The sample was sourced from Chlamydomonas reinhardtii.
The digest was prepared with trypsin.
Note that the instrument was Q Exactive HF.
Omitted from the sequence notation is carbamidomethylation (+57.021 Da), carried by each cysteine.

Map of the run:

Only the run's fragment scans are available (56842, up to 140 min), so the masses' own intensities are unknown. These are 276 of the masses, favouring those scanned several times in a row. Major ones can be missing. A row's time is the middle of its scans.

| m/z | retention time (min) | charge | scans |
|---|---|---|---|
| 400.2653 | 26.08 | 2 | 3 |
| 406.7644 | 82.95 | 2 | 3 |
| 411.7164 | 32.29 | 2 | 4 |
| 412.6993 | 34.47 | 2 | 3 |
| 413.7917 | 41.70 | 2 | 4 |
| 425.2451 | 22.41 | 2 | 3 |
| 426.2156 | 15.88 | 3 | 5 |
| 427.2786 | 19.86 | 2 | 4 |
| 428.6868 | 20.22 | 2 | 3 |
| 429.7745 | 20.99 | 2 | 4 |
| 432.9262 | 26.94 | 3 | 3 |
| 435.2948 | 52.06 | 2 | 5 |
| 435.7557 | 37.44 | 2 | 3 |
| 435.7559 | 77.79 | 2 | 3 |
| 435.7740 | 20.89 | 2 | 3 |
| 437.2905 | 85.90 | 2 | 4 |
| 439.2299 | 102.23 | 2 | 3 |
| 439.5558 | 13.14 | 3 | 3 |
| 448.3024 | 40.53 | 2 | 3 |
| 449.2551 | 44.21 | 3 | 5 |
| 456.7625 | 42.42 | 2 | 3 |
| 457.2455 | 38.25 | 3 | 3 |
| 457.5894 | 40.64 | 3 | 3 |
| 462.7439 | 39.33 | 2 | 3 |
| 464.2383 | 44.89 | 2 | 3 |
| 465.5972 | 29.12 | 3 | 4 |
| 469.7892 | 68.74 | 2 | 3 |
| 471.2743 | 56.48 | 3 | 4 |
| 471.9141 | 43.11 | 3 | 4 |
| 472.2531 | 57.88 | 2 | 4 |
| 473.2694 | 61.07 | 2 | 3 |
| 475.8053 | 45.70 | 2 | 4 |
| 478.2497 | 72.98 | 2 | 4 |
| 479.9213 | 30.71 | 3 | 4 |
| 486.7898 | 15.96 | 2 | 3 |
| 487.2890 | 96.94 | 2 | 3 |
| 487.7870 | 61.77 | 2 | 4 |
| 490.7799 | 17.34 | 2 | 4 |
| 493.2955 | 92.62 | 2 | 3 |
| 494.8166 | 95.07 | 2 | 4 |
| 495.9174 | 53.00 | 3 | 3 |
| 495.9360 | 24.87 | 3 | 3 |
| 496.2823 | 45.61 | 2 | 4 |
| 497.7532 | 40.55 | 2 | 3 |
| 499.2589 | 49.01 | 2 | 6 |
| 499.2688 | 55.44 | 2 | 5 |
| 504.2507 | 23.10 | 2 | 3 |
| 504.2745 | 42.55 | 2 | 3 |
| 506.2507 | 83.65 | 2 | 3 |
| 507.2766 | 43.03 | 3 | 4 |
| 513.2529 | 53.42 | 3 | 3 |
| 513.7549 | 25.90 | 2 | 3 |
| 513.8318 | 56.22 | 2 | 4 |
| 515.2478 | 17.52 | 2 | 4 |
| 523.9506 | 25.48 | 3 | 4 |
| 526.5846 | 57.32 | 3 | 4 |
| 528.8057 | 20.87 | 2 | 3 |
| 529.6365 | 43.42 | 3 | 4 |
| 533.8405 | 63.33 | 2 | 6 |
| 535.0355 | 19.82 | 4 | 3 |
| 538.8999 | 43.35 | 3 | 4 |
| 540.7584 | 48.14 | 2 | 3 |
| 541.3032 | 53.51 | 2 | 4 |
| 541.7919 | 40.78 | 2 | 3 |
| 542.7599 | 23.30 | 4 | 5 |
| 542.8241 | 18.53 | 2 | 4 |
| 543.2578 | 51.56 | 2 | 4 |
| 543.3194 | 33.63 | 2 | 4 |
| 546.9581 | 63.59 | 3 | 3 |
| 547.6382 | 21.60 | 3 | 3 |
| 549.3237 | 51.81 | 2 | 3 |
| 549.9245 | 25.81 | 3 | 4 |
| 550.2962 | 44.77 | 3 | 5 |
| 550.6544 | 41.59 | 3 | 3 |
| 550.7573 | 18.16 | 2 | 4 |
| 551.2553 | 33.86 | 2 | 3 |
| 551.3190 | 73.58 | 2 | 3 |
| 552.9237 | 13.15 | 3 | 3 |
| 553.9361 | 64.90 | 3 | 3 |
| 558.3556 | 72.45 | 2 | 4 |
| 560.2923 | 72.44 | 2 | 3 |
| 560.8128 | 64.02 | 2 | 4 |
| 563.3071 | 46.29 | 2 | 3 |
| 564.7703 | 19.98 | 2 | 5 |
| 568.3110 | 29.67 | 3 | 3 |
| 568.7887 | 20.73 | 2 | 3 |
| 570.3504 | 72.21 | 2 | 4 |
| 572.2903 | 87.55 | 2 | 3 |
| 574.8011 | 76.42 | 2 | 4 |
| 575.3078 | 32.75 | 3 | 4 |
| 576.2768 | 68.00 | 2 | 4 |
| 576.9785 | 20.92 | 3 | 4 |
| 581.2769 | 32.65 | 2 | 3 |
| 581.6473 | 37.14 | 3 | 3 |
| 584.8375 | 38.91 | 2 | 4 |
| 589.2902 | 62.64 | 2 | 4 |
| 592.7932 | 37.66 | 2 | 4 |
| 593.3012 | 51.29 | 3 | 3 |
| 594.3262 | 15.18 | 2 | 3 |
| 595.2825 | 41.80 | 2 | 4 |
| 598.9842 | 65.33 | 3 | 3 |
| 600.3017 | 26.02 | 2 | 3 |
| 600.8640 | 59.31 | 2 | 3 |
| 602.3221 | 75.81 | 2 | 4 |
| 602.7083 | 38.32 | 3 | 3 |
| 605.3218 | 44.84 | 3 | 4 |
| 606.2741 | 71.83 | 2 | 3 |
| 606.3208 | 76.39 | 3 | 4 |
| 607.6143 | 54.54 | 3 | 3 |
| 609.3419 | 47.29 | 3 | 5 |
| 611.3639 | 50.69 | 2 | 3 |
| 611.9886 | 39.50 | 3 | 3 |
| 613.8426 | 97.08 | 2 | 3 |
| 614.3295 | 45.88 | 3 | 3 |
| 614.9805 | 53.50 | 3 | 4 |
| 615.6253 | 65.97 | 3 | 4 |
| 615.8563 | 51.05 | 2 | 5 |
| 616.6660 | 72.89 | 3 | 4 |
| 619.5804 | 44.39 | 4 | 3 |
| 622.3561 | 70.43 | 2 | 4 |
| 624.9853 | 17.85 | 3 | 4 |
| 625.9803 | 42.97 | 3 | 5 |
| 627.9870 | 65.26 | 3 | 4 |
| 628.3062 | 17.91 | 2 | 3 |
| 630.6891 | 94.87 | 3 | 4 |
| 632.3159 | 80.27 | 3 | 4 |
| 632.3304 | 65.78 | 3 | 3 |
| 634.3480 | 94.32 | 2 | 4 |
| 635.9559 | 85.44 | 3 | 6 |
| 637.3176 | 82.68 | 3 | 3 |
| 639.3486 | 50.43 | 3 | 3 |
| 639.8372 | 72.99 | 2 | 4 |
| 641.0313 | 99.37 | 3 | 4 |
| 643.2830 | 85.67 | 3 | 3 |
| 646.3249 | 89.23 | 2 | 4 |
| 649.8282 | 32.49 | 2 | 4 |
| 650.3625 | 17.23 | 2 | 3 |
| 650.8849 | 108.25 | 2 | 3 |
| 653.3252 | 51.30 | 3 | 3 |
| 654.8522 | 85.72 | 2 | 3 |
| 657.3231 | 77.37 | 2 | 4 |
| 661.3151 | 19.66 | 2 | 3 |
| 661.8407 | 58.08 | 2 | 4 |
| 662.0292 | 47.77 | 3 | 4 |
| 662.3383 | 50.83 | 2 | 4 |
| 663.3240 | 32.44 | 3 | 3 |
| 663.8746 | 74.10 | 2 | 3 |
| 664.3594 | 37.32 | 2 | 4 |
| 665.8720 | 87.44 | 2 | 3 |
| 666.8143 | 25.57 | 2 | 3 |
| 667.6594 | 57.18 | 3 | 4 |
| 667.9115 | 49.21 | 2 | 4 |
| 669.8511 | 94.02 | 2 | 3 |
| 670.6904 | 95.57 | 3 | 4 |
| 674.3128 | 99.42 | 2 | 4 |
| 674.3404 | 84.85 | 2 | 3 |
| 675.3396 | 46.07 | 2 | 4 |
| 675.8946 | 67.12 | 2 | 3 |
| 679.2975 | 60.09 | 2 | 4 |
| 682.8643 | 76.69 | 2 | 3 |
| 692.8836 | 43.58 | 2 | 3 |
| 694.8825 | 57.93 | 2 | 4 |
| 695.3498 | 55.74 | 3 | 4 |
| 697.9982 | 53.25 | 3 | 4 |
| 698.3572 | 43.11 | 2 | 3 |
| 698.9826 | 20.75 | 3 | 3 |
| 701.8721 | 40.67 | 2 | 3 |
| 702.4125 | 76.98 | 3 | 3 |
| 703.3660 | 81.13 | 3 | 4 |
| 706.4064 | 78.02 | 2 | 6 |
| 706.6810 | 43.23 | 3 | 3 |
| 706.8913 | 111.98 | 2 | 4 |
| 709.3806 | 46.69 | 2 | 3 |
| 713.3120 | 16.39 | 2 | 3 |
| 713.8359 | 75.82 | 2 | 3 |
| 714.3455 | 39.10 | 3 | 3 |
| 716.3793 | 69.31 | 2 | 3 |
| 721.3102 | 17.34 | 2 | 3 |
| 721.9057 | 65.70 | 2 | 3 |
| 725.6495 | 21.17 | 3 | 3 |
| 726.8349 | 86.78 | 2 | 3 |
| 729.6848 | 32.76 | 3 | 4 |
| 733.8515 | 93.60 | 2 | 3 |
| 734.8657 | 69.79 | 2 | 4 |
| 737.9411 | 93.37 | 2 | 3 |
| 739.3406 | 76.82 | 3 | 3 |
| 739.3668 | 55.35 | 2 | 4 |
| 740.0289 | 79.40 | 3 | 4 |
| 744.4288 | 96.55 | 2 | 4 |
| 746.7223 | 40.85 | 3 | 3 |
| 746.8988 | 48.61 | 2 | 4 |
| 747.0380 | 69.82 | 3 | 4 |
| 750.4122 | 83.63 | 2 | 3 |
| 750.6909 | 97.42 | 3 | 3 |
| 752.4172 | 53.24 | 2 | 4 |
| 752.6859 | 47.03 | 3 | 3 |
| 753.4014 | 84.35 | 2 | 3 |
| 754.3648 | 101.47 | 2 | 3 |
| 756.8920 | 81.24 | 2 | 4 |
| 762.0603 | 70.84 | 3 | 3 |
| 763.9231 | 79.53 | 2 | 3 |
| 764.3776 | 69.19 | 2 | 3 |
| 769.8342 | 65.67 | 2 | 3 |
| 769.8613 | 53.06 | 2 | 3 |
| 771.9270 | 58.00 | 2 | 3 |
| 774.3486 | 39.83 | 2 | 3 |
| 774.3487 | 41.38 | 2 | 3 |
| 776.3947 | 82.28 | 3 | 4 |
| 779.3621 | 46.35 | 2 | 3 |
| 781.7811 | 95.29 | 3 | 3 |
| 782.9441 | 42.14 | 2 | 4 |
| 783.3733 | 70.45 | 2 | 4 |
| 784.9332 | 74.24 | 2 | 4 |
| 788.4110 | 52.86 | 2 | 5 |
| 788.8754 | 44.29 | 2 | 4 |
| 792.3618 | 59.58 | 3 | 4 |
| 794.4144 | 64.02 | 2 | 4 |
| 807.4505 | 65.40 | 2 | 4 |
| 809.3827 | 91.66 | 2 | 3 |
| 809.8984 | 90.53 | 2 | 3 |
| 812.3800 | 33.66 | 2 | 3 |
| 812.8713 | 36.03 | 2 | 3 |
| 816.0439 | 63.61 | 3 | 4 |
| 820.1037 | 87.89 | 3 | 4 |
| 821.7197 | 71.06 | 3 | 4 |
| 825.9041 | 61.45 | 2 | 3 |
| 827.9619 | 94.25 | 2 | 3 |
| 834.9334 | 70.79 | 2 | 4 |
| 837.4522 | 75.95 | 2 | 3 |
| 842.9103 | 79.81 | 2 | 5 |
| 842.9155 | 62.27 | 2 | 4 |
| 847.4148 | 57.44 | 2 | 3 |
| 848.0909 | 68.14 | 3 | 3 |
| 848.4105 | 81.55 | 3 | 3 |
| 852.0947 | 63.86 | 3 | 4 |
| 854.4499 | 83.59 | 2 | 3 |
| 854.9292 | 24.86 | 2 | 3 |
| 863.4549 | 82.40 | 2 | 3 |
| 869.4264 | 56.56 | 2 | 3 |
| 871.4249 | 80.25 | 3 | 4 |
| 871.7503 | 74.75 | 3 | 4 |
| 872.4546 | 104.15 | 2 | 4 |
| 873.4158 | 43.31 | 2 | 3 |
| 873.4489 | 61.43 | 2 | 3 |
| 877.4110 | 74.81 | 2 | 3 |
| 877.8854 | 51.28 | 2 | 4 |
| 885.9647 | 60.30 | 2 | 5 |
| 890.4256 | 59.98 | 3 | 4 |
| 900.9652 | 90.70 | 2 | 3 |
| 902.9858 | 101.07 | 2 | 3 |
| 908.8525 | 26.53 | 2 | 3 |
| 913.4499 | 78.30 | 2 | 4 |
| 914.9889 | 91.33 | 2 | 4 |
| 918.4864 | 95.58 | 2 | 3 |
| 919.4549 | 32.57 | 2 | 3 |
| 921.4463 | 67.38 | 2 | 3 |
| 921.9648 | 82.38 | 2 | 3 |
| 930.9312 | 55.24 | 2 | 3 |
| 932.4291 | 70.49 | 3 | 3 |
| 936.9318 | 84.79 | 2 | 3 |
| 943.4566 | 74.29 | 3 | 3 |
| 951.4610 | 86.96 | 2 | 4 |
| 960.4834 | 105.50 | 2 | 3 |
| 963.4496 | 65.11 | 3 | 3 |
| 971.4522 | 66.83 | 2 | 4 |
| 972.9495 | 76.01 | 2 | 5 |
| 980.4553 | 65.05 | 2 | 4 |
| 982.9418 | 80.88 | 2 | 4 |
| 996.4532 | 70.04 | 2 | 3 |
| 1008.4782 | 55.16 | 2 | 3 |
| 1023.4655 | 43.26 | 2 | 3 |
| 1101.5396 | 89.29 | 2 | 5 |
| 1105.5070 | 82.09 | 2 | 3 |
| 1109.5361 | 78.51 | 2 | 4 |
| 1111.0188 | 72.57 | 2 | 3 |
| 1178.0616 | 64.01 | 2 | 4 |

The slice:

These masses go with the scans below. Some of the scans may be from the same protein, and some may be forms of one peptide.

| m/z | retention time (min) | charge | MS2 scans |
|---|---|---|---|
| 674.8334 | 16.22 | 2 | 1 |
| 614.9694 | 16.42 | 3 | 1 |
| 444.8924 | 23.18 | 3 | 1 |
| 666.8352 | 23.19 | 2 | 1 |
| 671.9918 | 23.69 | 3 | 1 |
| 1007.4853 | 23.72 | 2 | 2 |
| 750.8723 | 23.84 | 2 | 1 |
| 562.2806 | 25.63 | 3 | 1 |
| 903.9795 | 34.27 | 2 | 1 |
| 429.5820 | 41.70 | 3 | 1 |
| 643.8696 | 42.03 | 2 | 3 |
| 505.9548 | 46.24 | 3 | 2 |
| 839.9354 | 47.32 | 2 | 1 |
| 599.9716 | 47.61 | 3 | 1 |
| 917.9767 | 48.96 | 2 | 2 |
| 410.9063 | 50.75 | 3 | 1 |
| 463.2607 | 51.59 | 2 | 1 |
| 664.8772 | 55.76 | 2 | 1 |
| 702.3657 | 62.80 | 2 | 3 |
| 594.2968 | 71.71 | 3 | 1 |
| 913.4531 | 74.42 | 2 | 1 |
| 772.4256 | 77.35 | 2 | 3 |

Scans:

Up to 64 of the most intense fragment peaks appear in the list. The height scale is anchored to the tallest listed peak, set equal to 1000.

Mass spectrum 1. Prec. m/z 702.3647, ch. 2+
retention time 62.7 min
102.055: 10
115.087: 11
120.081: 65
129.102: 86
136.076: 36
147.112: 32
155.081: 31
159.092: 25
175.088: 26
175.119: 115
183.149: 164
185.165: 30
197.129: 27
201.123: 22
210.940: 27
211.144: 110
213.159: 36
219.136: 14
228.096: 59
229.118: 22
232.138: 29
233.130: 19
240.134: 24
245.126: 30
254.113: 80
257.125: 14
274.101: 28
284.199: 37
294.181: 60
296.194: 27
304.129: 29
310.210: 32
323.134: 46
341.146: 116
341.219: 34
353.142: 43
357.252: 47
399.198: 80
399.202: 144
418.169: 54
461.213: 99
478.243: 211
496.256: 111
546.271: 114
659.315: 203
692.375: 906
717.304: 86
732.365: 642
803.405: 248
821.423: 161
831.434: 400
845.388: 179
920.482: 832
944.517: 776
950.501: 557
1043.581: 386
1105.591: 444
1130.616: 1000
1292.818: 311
Annotation: 175.119: y1 | 232.138: y2 | 155.081: b2-H2O
Best candidate: TAGRGRGTAAGTNGR selected as M+1
Match confidence: 0.25
Next best: something else (0.75)

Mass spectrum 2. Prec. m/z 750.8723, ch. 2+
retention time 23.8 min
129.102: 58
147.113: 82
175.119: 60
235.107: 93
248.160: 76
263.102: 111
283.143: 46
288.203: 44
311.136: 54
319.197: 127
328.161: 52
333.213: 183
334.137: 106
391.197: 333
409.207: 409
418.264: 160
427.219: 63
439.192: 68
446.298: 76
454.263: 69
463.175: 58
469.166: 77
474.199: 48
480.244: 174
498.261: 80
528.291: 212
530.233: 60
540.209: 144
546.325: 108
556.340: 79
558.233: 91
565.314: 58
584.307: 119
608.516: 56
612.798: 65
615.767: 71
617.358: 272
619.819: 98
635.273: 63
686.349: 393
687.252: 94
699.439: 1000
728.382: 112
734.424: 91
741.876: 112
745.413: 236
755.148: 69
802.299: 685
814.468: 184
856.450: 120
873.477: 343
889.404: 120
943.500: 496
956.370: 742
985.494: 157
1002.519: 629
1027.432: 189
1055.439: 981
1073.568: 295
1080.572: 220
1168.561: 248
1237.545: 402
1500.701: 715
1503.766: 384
Annotation: 147.113: y1 | 333.213: y3 | 446.298: y4 | 699.439: y7 | 814.468: y8 | 943.500: y9 | 1080.572: y10 | 584.307: y11^2 | 619.819: y12^2 | 263.102: b2 | 334.137: b3 | 558.233: b5 | 802.299: b7 | 956.370: b9 | 1055.439: b10 | 129.102: y1-H2O | 540.209: b5-H2O | 1237.545: b12-H2O | 235.107: a2 | 530.233: a5 | 741.876: prec-H2O^2 | 454.263: int PGVLS | 469.166: int SHED
Best candidate: DFASHEDPGVLSVK
Match confidence: 0.99
Next best: n/a

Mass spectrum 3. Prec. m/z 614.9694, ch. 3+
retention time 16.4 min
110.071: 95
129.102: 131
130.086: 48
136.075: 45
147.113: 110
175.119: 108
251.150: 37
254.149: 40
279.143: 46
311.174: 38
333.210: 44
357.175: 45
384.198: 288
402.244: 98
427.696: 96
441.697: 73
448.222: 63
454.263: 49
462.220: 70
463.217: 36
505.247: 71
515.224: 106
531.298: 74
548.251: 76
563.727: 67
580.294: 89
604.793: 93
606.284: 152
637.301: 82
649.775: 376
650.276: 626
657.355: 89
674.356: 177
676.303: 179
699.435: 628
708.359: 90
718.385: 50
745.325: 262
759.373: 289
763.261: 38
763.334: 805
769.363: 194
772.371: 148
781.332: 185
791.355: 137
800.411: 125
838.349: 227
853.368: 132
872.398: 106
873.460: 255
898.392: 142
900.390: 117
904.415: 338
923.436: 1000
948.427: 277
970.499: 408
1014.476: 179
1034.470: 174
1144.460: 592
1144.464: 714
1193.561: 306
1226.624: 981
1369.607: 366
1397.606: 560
Relative to scan 2, this peptide measures about 342.16 Da heavier. Shared peaks include that scan's y1, y3 and y7. Moved by the same mass: that scan's b3 to 676.303 (b6 here), b5 to 900.390 (b8 here), b7 to 1144.464 (b10 here), b10 to 1397.606 (b13 here).
Annotation: 147.113: y1 | 333.210: y3 | 699.435: y7 | 676.303: b6 | 763.334: b7 | 900.390: b8 | 515.224: b9^2 | 1144.464: b10 | 649.775: b12^2 | 1397.606: b13 | 129.102: y1-H2O | 130.086: y1-NH3 | 745.325: b7-H2O | 441.697: b8-H2O^2 | 563.727: b10-H2O^2 | 872.398: a8 | 1369.607: a13 | 254.149: int PGV | 454.263: int PGVLS | 110.071: imm. H
Best candidate: EGRDFASHEDPGVLSVK
Match confidence: 0.99
Next best: n/a

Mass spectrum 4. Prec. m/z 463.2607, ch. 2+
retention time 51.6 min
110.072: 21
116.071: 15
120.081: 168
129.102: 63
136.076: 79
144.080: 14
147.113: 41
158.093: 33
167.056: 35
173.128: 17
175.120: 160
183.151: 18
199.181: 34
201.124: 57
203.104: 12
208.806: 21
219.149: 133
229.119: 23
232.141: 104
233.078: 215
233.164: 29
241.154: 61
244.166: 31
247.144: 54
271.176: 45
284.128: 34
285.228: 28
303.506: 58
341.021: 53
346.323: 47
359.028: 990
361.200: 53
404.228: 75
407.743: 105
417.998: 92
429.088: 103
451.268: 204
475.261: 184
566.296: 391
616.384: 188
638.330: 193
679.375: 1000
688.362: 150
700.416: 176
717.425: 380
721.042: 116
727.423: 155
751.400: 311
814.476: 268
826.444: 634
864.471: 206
Annotation: 175.120: y1 | 451.268: y3 | 566.296: y4 | 679.375: y5 | 826.444: y6 | 247.144: b2 | 475.261: b4 | 638.330: b5 | 751.400: b6 | 158.093: y1-NH3 | 271.176: y2-NH3 | 219.149: a2 | 201.124: int LD-CO | 229.119: int LD | 120.081: imm. F | 136.076: imm. Y
Best candidate: VFLDYLR
Match confidence: 0.99
Next best: n/a

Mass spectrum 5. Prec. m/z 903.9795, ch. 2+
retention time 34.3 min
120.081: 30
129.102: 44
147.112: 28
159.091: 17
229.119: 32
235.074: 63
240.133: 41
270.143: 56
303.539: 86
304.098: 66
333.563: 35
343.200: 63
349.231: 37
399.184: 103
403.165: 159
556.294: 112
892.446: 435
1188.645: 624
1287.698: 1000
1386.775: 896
Annotation: 147.112: y1 | 1188.645: y11 | 1287.698: y12 | 1386.775: y13 | 235.074: b2 | 129.102: y1-H2O | 304.098: b3-H2O | 403.165: b4-H2O | 229.119: int LD
Best candidate: SM[+15.9949]SVVVADTGELDLVKK
Match confidence: 0.90
Next best: n/a

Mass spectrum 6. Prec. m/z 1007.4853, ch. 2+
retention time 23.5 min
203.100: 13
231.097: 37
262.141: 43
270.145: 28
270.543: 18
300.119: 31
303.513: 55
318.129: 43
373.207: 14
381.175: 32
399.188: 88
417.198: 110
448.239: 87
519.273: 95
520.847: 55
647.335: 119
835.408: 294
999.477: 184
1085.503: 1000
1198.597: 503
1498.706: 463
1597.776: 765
Annotation: 262.141: y2 | 448.239: y4 | 519.273: y5 | 647.335: y6 | 835.408: y8 | 1085.503: y10 | 1198.597: y11 | 1498.706: y14 | 1597.776: y15 | 417.198: b4 | 270.145: b3-H2O | 399.188: b4-H2O | 999.477: b10-NH3 | 203.100: int TE-CO | 231.097: int TE | 300.119: int STE-H2O | 318.129: int STE
Best candidate: VSTEVDANLSYSTQASVDK
Match confidence: 0.99
Next best: n/a

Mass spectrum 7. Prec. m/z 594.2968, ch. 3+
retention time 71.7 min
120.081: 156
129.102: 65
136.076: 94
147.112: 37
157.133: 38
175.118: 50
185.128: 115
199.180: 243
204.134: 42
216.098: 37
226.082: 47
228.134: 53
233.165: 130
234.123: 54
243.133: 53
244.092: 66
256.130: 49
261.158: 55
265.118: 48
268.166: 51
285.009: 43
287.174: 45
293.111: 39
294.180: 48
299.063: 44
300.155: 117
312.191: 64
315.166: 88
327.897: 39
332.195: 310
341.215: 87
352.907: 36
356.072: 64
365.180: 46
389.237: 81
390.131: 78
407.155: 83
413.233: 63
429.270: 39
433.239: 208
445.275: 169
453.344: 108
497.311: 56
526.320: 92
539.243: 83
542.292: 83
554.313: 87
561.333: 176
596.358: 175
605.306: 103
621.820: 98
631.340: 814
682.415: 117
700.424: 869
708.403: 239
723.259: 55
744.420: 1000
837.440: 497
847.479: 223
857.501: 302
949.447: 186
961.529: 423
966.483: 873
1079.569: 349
Annotation: 147.112: y1 | 433.239: y4 | 561.333: y5 | 708.403: y6 | 837.440: y7 | 966.483: y8 | 1079.569: y9 | 621.820: y10^2 | 539.243: b5 | 129.102: y1-H2O | 268.166: a3 | 407.155: int NEY | 120.081: imm. F | 136.076: imm. Y
Best candidate: [-17.0265]-QAINEYLEEFKSQAK
Match confidence: 0.99
Next best: n/a

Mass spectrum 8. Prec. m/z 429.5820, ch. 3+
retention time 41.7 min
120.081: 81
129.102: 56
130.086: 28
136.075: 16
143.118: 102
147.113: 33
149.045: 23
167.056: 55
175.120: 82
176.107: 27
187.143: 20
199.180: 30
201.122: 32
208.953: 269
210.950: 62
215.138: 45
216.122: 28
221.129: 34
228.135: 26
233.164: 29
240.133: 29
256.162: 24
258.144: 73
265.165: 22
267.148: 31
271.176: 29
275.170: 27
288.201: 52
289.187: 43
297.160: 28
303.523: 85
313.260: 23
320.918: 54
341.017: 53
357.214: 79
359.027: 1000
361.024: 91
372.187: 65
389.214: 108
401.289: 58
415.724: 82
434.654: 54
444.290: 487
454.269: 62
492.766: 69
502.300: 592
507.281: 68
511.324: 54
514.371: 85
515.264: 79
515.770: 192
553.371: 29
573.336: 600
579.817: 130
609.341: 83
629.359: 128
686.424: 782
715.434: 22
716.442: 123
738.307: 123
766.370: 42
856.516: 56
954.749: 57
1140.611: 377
Annotation: 147.113: y1 | 275.170: y2 | 389.214: y3 | 502.300: y4 | 716.442: y6 | 357.214: b4 | 1140.611: b11 | 129.102: y1-H2O | 130.086: y1-NH3 | 258.144: y2-NH3 | 372.187: y3-NH3 | 492.766: y9-NH3^2
Best candidate: TAIAVDTILNQK
Match confidence: 0.99
Next best: n/a

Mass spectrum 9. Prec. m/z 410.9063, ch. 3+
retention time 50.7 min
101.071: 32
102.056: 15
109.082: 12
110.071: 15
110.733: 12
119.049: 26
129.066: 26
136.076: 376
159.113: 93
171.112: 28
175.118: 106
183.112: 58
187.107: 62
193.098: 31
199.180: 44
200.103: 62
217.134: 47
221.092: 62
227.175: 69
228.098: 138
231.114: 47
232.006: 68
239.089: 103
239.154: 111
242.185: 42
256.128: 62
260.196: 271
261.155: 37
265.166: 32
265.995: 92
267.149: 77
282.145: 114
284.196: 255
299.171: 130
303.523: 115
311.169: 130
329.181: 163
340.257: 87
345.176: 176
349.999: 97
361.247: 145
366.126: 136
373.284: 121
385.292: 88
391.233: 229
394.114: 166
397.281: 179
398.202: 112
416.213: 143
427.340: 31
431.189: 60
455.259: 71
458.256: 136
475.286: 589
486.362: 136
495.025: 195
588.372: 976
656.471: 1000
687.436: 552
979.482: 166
Annotation: 260.196: y2 | 361.247: y3 | 475.286: y4 | 588.372: y5 | 687.436: y6 | 345.176: b4 | 416.213: b5 | 242.185: y2-H2O | 458.256: y4-NH3 | 228.098: b3-H2O | 398.202: b5-H2O | 299.171: int VAQ | 311.169: int LNT-H2O | 329.181: int LNT | 455.259: int QVLN | 101.071: imm. Q
Best candidate: ASSVAQVLNTLK
Match confidence: 0.99
Next best: n/a

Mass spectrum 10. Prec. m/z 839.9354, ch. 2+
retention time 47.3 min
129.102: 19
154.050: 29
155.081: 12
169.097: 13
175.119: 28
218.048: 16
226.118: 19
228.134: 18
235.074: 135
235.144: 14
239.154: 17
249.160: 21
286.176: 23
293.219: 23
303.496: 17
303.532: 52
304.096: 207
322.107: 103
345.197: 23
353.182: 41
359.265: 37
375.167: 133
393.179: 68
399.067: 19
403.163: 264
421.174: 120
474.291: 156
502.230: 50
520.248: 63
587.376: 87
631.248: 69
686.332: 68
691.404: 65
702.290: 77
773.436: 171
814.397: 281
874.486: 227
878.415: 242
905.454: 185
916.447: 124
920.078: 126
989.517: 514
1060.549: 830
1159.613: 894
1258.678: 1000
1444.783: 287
Relative to scan 5, this peptide measures about 128.09 Da lighter. Recurring here: scan 5's b2. Shifted by that mass: scan 5's y11 to 1060.549 (y10 here), y12 to 1159.613 (y11 here), y13 to 1258.678 (y12 here).
Annotation: 359.265: y3 | 474.291: y4 | 587.376: y5 | 773.436: y7 | 874.486: y8 | 989.517: y9 | 1060.549: y10 | 1159.613: y11 | 1258.678: y12 | 1444.783: y14 | 235.074: b2 | 322.107: b3 | 421.174: b4 | 520.248: b5 | 129.102: y1-H2O | 304.096: b3-H2O | 403.163: b4-H2O | 502.230: b5-H2O | 393.179: a4 | 286.176: int SVV
Best candidate: SM[+15.9949]SVVVADTGELDLVK
Match confidence: 0.99
Next best: n/a

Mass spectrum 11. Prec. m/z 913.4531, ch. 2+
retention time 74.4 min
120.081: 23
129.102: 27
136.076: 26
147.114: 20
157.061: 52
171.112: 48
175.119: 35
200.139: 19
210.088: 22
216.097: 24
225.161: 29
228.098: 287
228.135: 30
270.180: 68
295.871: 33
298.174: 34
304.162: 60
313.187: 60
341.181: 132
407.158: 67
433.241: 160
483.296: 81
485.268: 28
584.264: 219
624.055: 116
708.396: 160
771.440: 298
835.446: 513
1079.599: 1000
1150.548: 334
Relative to scan 7, this peptide measures about 45.02 Da heavier. Shared peaks include scan 7's y1, y4 and y6. Shifted by that mass: that scan's b5 to 584.264.
Annotation: 147.114: y1 | 433.241: y4 | 708.396: y6 | 157.061: b1 | 228.098: b2 | 341.181: b3 | 584.264: b5 | 129.102: y1-H2O | 200.139: y2-H2O | 210.088: b2-H2O | 313.187: a3 | 407.158: int NEY | 120.081: imm. F | 136.076: imm. Y
Best candidate: [+27.9949]-QAINEYLEEFKSQAK
Match confidence: 0.90
Next best: n/a

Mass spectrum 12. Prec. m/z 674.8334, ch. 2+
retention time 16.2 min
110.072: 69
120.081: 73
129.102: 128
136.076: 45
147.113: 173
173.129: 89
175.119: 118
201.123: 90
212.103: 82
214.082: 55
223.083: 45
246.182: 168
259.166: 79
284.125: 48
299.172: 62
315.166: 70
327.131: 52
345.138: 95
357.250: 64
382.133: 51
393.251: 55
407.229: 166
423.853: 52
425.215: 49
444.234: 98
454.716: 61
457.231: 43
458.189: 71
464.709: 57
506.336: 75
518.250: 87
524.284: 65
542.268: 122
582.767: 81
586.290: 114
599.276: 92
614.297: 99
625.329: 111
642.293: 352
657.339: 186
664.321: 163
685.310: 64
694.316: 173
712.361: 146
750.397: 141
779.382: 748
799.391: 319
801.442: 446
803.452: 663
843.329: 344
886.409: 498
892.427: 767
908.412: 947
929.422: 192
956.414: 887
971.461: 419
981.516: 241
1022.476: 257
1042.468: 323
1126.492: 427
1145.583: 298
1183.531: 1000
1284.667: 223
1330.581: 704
Annotation: 147.113: y1 | 246.182: y2 | 393.251: y3 | 506.336: y4 | 750.397: y6 | 444.234: y7^2 | 201.123: b2 | 315.166: b3 | 843.329: b7 | 956.414: b8 | 129.102: y1-H2O | 173.129: a2 | 110.072: imm. H | 120.081: imm. F
Best candidate: LSNM[+15.9949]HEDLFVK
Match confidence: 0.99
Next best: n/a

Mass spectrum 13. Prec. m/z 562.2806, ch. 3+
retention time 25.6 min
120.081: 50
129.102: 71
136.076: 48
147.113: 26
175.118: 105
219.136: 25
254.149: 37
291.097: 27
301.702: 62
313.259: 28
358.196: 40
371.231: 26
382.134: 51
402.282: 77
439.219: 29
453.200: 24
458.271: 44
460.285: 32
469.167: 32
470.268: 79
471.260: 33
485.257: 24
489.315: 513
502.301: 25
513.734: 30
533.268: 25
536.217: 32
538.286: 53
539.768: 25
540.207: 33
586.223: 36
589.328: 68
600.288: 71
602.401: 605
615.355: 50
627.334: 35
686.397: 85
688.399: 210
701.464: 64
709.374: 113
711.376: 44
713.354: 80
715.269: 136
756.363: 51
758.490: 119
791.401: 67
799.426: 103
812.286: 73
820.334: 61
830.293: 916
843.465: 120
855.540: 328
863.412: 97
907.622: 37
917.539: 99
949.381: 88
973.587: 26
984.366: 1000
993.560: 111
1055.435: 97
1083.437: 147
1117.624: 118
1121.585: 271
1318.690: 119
Annotation: 175.118: y1 | 402.282: y3 | 489.315: y4 | 602.401: y5 | 301.702: y5^2 | 701.464: y6 | 758.490: y7 | 855.540: y8 | 291.097: b2 | 586.223: b5 | 715.269: b6 | 830.293: b7 | 984.366: b9 | 1083.437: b10 | 371.231: y7-NH3^2 | 812.286: b7-H2O | 1055.435: a10 | 254.149: int PGV | 382.134: int HED | 469.167: int SHED | 120.081: imm. F
Best candidate: [+27.9949]-DFASHEDPGVLSVKR
Match confidence: 0.90
Next best: n/a

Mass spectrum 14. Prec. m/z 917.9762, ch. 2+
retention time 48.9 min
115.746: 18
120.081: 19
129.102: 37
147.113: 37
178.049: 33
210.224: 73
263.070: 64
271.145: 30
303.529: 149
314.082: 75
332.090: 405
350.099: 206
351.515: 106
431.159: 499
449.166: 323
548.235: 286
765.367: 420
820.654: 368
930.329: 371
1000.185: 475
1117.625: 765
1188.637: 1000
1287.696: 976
Annotation: 147.113: y1 | 1117.625: y10 | 1188.637: y11 | 1287.696: y12 | 263.070: b2 | 350.099: b3 | 449.166: b4 | 548.235: b5 | 129.102: y1-H2O | 332.090: b3-H2O | 431.159: b4-H2O
Best candidate: [+27.9949]-SM[+15.9949]SVVVADTGELDLVKK
Match confidence: 0.35
Next best: something else (0.65)

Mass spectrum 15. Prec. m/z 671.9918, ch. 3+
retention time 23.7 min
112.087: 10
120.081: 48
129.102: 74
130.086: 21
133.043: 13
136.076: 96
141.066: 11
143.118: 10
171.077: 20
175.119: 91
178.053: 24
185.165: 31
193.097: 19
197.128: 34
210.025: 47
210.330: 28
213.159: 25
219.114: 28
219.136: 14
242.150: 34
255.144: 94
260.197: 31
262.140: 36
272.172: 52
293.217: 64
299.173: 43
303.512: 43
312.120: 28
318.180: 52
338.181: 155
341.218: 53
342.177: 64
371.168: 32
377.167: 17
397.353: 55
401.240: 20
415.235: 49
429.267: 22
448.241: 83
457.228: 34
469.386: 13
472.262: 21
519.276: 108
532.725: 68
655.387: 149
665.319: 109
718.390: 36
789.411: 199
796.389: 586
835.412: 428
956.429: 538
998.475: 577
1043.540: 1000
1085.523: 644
The same neutral mass as scan 6, at another charge and at about the same time. Recurring here: scan 6's y2, y4, y5, y8 and y10.
Annotation: 262.140: y2 | 448.241: y4 | 519.276: y5 | 835.412: y8 | 998.475: y9 | 1085.523: y10 | 129.102: y1-H2O | 130.086: y1-NH3 | 299.173: int ANL | 136.076: imm. Y
Best candidate: VSTEVDANLSYSTQASVDK
Match confidence: 0.90
Next best: n/a

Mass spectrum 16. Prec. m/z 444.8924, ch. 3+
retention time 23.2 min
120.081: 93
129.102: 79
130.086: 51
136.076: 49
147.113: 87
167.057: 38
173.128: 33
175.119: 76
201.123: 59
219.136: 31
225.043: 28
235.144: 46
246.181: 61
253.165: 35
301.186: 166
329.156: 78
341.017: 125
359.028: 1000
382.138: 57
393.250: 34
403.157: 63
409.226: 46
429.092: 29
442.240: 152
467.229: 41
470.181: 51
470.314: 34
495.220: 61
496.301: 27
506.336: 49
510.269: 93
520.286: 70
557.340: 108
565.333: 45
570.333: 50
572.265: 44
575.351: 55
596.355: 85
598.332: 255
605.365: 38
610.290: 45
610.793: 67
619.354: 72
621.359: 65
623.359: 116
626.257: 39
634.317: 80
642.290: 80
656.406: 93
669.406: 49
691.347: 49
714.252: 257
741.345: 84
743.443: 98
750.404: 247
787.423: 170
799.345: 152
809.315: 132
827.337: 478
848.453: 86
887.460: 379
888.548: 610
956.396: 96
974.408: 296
Against scan 12, the neutral mass is about 16.00 Da lighter. The peaks in common include that scan's b2, y1, y2, y3, y4 and y6. Shifted by that mass: scan 12's b7 to 827.337.
Annotation: 147.113: y1 | 246.181: y2 | 393.250: y3 | 506.336: y4 | 621.359: y5 | 750.404: y6 | 887.460: y7 | 610.290: y10^2 | 201.123: b2 | 827.337: b7 | 129.102: y1-H2O | 130.086: y1-NH3 | 173.128: a2 | 799.345: a7 | 382.138: int HED | 470.181: int SNMH | 495.220: int HEDL | 120.081: imm. F | 610.793: y10^2 M+1
Best candidate: LSNMHEDLFVK
Match confidence: 0.99
Next best: n/a

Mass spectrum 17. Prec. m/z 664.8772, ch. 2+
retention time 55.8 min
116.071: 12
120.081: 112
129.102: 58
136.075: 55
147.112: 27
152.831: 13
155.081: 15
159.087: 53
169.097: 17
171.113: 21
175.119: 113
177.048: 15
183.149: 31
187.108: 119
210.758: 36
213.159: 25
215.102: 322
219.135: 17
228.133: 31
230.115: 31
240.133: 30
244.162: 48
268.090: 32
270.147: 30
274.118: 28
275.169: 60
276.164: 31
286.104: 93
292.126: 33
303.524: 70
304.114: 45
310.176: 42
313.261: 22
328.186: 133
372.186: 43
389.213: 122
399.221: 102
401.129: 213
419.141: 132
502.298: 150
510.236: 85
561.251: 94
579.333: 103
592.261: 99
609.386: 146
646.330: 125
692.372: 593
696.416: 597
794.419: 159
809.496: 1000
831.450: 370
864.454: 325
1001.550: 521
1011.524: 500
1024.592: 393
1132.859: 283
Compared with scan 8, the neutral mass is about 42.02 Da heavier. Shared peaks include scan 8's y1, y2, y3 and y4. Shifted by that mass: scan 8's b4 to 399.221.
Annotation: 147.112: y1 | 275.169: y2 | 389.213: y3 | 502.298: y4 | 831.450: y7 | 1001.550: y9 | 215.102: b2 | 328.186: b3 | 399.221: b4 | 129.102: y1-H2O | 372.186: y3-NH3 | 310.176: b3-H2O | 116.071: a1 | 187.108: a2
Best candidate: [+42.0106]-TAIAVDTILNQK
Match confidence: 0.75
Next best: something else (0.25)

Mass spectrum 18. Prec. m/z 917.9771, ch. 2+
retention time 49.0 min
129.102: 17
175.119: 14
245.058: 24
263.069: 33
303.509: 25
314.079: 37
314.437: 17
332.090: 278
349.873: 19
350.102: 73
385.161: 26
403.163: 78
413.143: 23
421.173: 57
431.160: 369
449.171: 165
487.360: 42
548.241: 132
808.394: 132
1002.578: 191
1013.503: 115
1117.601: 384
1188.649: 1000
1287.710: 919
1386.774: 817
Against scan 5, this peptide measures about 28.00 Da heavier. The peaks in common include scan 5's y11, y12 and y13. Moved by the same mass: that scan's b2 to 263.069.
Annotation: 487.360: y4 | 1002.578: y9 | 1117.601: y10 | 1188.649: y11 | 1287.710: y12 | 1386.774: y13 | 263.069: b2 | 350.102: b3 | 449.171: b4 | 548.241: b5 | 129.102: y1-H2O | 245.058: b2-H2O | 332.090: b3-H2O | 431.160: b4-H2O | 421.173: a4
Best candidate: [+27.9949]-SM[+15.9949]SVVVADTGELDLVKK
Match confidence: 0.85
Next best: something else (0.15)

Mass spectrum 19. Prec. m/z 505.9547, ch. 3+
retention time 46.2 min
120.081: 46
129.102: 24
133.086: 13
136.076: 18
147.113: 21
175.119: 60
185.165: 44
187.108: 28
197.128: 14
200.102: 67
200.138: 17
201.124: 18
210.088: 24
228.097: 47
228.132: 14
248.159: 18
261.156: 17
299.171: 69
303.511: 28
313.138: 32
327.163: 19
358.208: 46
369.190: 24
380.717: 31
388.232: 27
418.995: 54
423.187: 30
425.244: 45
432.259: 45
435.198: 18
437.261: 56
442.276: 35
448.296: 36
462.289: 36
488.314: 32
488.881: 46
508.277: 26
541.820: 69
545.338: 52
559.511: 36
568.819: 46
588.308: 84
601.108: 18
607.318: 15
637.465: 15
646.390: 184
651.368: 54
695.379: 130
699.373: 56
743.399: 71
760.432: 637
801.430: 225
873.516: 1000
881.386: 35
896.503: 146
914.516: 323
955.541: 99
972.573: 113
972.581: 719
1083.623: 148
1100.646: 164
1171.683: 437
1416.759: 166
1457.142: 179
Relative to scan 9, the neutral mass is about 285.15 Da heavier. Shifted by that mass: scan 9's y2 to 545.338 (y4 here), y3 to 646.390 (y5 here), y4 to 760.432 (y6 here), y5 to 873.516 (y7 here), y6 to 972.581 (y8 here).
Annotation: 175.119: y1 | 432.259: y3 | 545.338: y4 | 646.390: y5 | 760.432: y6 | 380.717: y6^2 | 873.516: y7 | 437.261: y7^2 | 972.581: y8 | 1100.646: y9 | 1171.683: y10 | 743.399: y6-NH3 | 1083.623: y9-NH3 | 541.820: y9-H2O^2 | 228.097: b3-H2O | 327.163: b4-H2O | 187.108: int SV | 200.102: int AQ | 200.138: int QV-CO | 228.132: int QV | 299.171: int VAQ
Best candidate: ASSVAQVLNTLKER
Match confidence: 0.99
Next best: n/a

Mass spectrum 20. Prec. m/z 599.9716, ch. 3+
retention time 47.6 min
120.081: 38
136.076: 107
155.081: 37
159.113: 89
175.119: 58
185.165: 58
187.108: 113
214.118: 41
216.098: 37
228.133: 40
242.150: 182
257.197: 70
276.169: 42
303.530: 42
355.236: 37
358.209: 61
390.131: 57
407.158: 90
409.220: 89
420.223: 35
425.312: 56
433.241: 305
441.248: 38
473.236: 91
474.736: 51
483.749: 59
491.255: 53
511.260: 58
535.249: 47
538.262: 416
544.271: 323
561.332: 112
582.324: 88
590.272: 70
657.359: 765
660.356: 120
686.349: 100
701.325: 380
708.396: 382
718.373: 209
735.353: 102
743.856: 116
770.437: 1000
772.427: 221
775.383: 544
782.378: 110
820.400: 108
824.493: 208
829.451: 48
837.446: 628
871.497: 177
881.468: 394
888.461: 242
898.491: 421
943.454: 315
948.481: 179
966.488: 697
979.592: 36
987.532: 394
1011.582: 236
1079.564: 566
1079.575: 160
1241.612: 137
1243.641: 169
Compared with scan 7, this peptide measures about 17.02 Da heavier. The peaks in common include scan 7's y4, y5, y6, y7, y8 and y9.
Annotation: 433.241: y4 | 561.332: y5 | 708.396: y6 | 837.446: y7 | 966.488: y8 | 483.749: y8^2 | 1079.575: y9 | 686.349: y11^2 | 948.481: y8-H2O | 409.220: b4-H2O | 538.262: b5-H2O | 701.325: b6-H2O | 943.454: b8-H2O | 782.378: b13-NH3^2 | 407.158: int NEY | 120.081: imm. F | 136.076: imm. Y
Best candidate: QAINEYLEEFKSQAK
Match confidence: 0.98
Next best: n/a

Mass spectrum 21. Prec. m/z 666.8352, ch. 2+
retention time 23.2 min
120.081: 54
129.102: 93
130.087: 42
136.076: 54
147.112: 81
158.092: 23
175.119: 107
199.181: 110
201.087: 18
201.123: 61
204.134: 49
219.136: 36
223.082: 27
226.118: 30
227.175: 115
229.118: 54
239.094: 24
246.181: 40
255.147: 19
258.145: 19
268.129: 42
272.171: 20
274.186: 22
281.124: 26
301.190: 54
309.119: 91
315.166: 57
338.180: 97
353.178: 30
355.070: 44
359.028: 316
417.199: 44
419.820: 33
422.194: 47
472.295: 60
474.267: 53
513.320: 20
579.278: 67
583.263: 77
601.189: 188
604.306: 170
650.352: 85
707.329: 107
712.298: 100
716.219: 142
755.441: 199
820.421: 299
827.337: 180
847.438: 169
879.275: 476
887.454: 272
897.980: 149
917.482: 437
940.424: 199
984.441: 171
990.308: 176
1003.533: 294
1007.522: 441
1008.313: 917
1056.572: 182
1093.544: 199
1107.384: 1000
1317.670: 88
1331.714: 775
Same neutral mass as scan 16, in a different charge state and at about the same time. Recurring here: that scan's b2, b7, y1, y2 and y7.
Annotation: 147.112: y1 | 246.181: y2 | 887.454: y7 | 201.123: b2 | 315.166: b3 | 583.263: b5 | 712.298: b6 | 827.337: b7 | 940.424: b8 | 129.102: y1-H2O | 130.087: y1-NH3 | 120.081: imm. F
Best candidate: LSNMHEDLFVK
Match confidence: 0.90
Next best: n/a

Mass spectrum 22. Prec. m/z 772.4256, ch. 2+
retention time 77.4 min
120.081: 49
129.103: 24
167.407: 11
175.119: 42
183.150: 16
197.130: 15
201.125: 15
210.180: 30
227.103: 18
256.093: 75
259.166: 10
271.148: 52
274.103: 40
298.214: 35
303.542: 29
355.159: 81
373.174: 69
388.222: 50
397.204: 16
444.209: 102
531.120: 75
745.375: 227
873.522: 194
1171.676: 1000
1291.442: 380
Annotation: 175.119: y1 | 873.522: y7 | 1171.676: y10 | 274.103: b3 | 373.174: b4 | 444.209: b5 | 256.093: b3-H2O | 355.159: b4-H2O
Best candidate: [+27.9949]-ASSVAQVLNTLKER
Match confidence: 0.35
Next best: something else (0.65)

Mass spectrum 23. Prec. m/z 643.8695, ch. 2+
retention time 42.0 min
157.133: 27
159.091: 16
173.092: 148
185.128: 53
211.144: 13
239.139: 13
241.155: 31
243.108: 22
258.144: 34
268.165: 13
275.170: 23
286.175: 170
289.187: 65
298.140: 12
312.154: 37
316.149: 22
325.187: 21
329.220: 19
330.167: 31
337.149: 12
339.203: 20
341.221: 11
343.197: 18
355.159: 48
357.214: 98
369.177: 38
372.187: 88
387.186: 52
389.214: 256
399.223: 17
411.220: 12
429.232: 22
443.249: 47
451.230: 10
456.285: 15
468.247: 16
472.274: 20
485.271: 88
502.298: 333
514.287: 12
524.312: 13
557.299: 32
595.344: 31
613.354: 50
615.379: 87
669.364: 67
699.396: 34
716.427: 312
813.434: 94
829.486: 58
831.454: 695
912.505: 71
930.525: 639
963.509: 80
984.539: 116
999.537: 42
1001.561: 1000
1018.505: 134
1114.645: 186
The same neutral mass as scan 8, in a different charge state and at about the same time. Recurring here: scan 8's b4, y2, y3, y4 and y6.
Annotation: 275.170: y2 | 389.214: y3 | 502.298: y4 | 615.379: y5 | 716.427: y6 | 831.454: y7 | 930.525: y8 | 1001.561: y9 | 1114.645: y10 | 173.092: b2 | 286.175: b3 | 357.214: b4 | 456.285: b5 | 258.144: y2-NH3 | 372.187: y3-NH3 | 485.271: y4-NH3 | 699.396: y6-NH3 | 912.505: y8-H2O | 984.539: y9-NH3 | 268.165: b3-H2O | 339.203: b4-H2O | 329.220: a4 | 157.133: int AI-CO | 185.128: int AI | 243.108: int NQ | 298.140: int VDT-H2O | 312.154: int DTI-H2O | 316.149: int VDT | 330.167: int DTI | 387.186: int AVDT | 399.223: int IAVD | 429.232: int VDTI | 443.249: int DTIL
Best candidate: TAIAVDTILNQK
Match confidence: 0.99
Next best: n/a

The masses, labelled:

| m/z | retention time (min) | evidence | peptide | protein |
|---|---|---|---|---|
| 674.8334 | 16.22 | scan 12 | LSNM[+15.9949]HEDLFVK | Transaldolase (A8HQP0) |
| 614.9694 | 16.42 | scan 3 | EGRDFASHEDPGVLSVK | Transaldolase (A8HQP0) |
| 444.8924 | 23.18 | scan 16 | LSNMHEDLFVK | Transaldolase (A8HQP0) |
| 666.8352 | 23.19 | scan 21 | LSNMHEDLFVK | Transaldolase (A8HQP0) |
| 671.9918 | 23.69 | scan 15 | VSTEVDANLSYSTQASVDK | Transaldolase (A8HQP0) |
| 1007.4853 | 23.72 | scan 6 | VSTEVDANLSYSTQASVDK | Transaldolase (A8HQP0) |
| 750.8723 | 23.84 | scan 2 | DFASHEDPGVLSVK | Transaldolase (A8HQP0) |
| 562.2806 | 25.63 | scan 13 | [+27.9949]-DFASHEDPGVLSVKR | Transaldolase (A8HQP0) |
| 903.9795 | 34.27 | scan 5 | SM[+15.9949]SVVVADTGELDLVKK | Transaldolase (A8HQP0) |
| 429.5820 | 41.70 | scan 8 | TAIAVDTILNQK | atpA |
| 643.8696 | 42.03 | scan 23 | TAIAVDTILNQK | atpA |
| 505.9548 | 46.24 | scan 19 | ASSVAQVLNTLKER | atpA |
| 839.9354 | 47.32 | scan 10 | SM[+15.9949]SVVVADTGELDLVK | Transaldolase (A8HQP0) |
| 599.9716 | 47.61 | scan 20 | QAINEYLEEFKSQAK | atpA |
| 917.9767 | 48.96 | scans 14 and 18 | [+27.9949]-SM[+15.9949]SVVVADTGELDLVKK | Transaldolase (A8HQP0) |
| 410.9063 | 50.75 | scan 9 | ASSVAQVLNTLK | atpA |
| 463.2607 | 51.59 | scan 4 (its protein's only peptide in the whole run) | VFLDYLR | Vacuolar protein sorting-associated protein 29 (A8IJ00) (rests on one peptide) |
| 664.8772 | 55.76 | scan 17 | [+42.0106]-TAIAVDTILNQK (uncertain) | atpA, if the peptide is right |
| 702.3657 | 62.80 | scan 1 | TAGRGRGTAAGTNGR selected as M+1 (only a guess) | - |
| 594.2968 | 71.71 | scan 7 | [-17.0265]-QAINEYLEEFKSQAK | atpA |
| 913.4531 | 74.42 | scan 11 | [+27.9949]-QAINEYLEEFKSQAK | atpA |
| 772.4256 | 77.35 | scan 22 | [+27.9949]-ASSVAQVLNTLKER (only a guess) | atpA, if the peptide is right |

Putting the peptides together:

- Scans 2, 3, 5, 6, 10, 12, 13, 15, 16, 18 and 21: 7 peptides of Transaldolase (CHLRE_01g032650v5, A8HQP0). These scans cover residues 62-78, 149-167, 246-263 and 330-340 of its 382 residues. Scan 14 may belong here too.
- Scans 7, 8, 9, 11, 19, 20 and 23: 4 peptides of ATP synthase subunit alpha, chloroplastic (atpA, P26526). These scans cover residues 177-188, 203-216 and 492-506 of its 508 residues. Scans 17 and 22 may belong here too.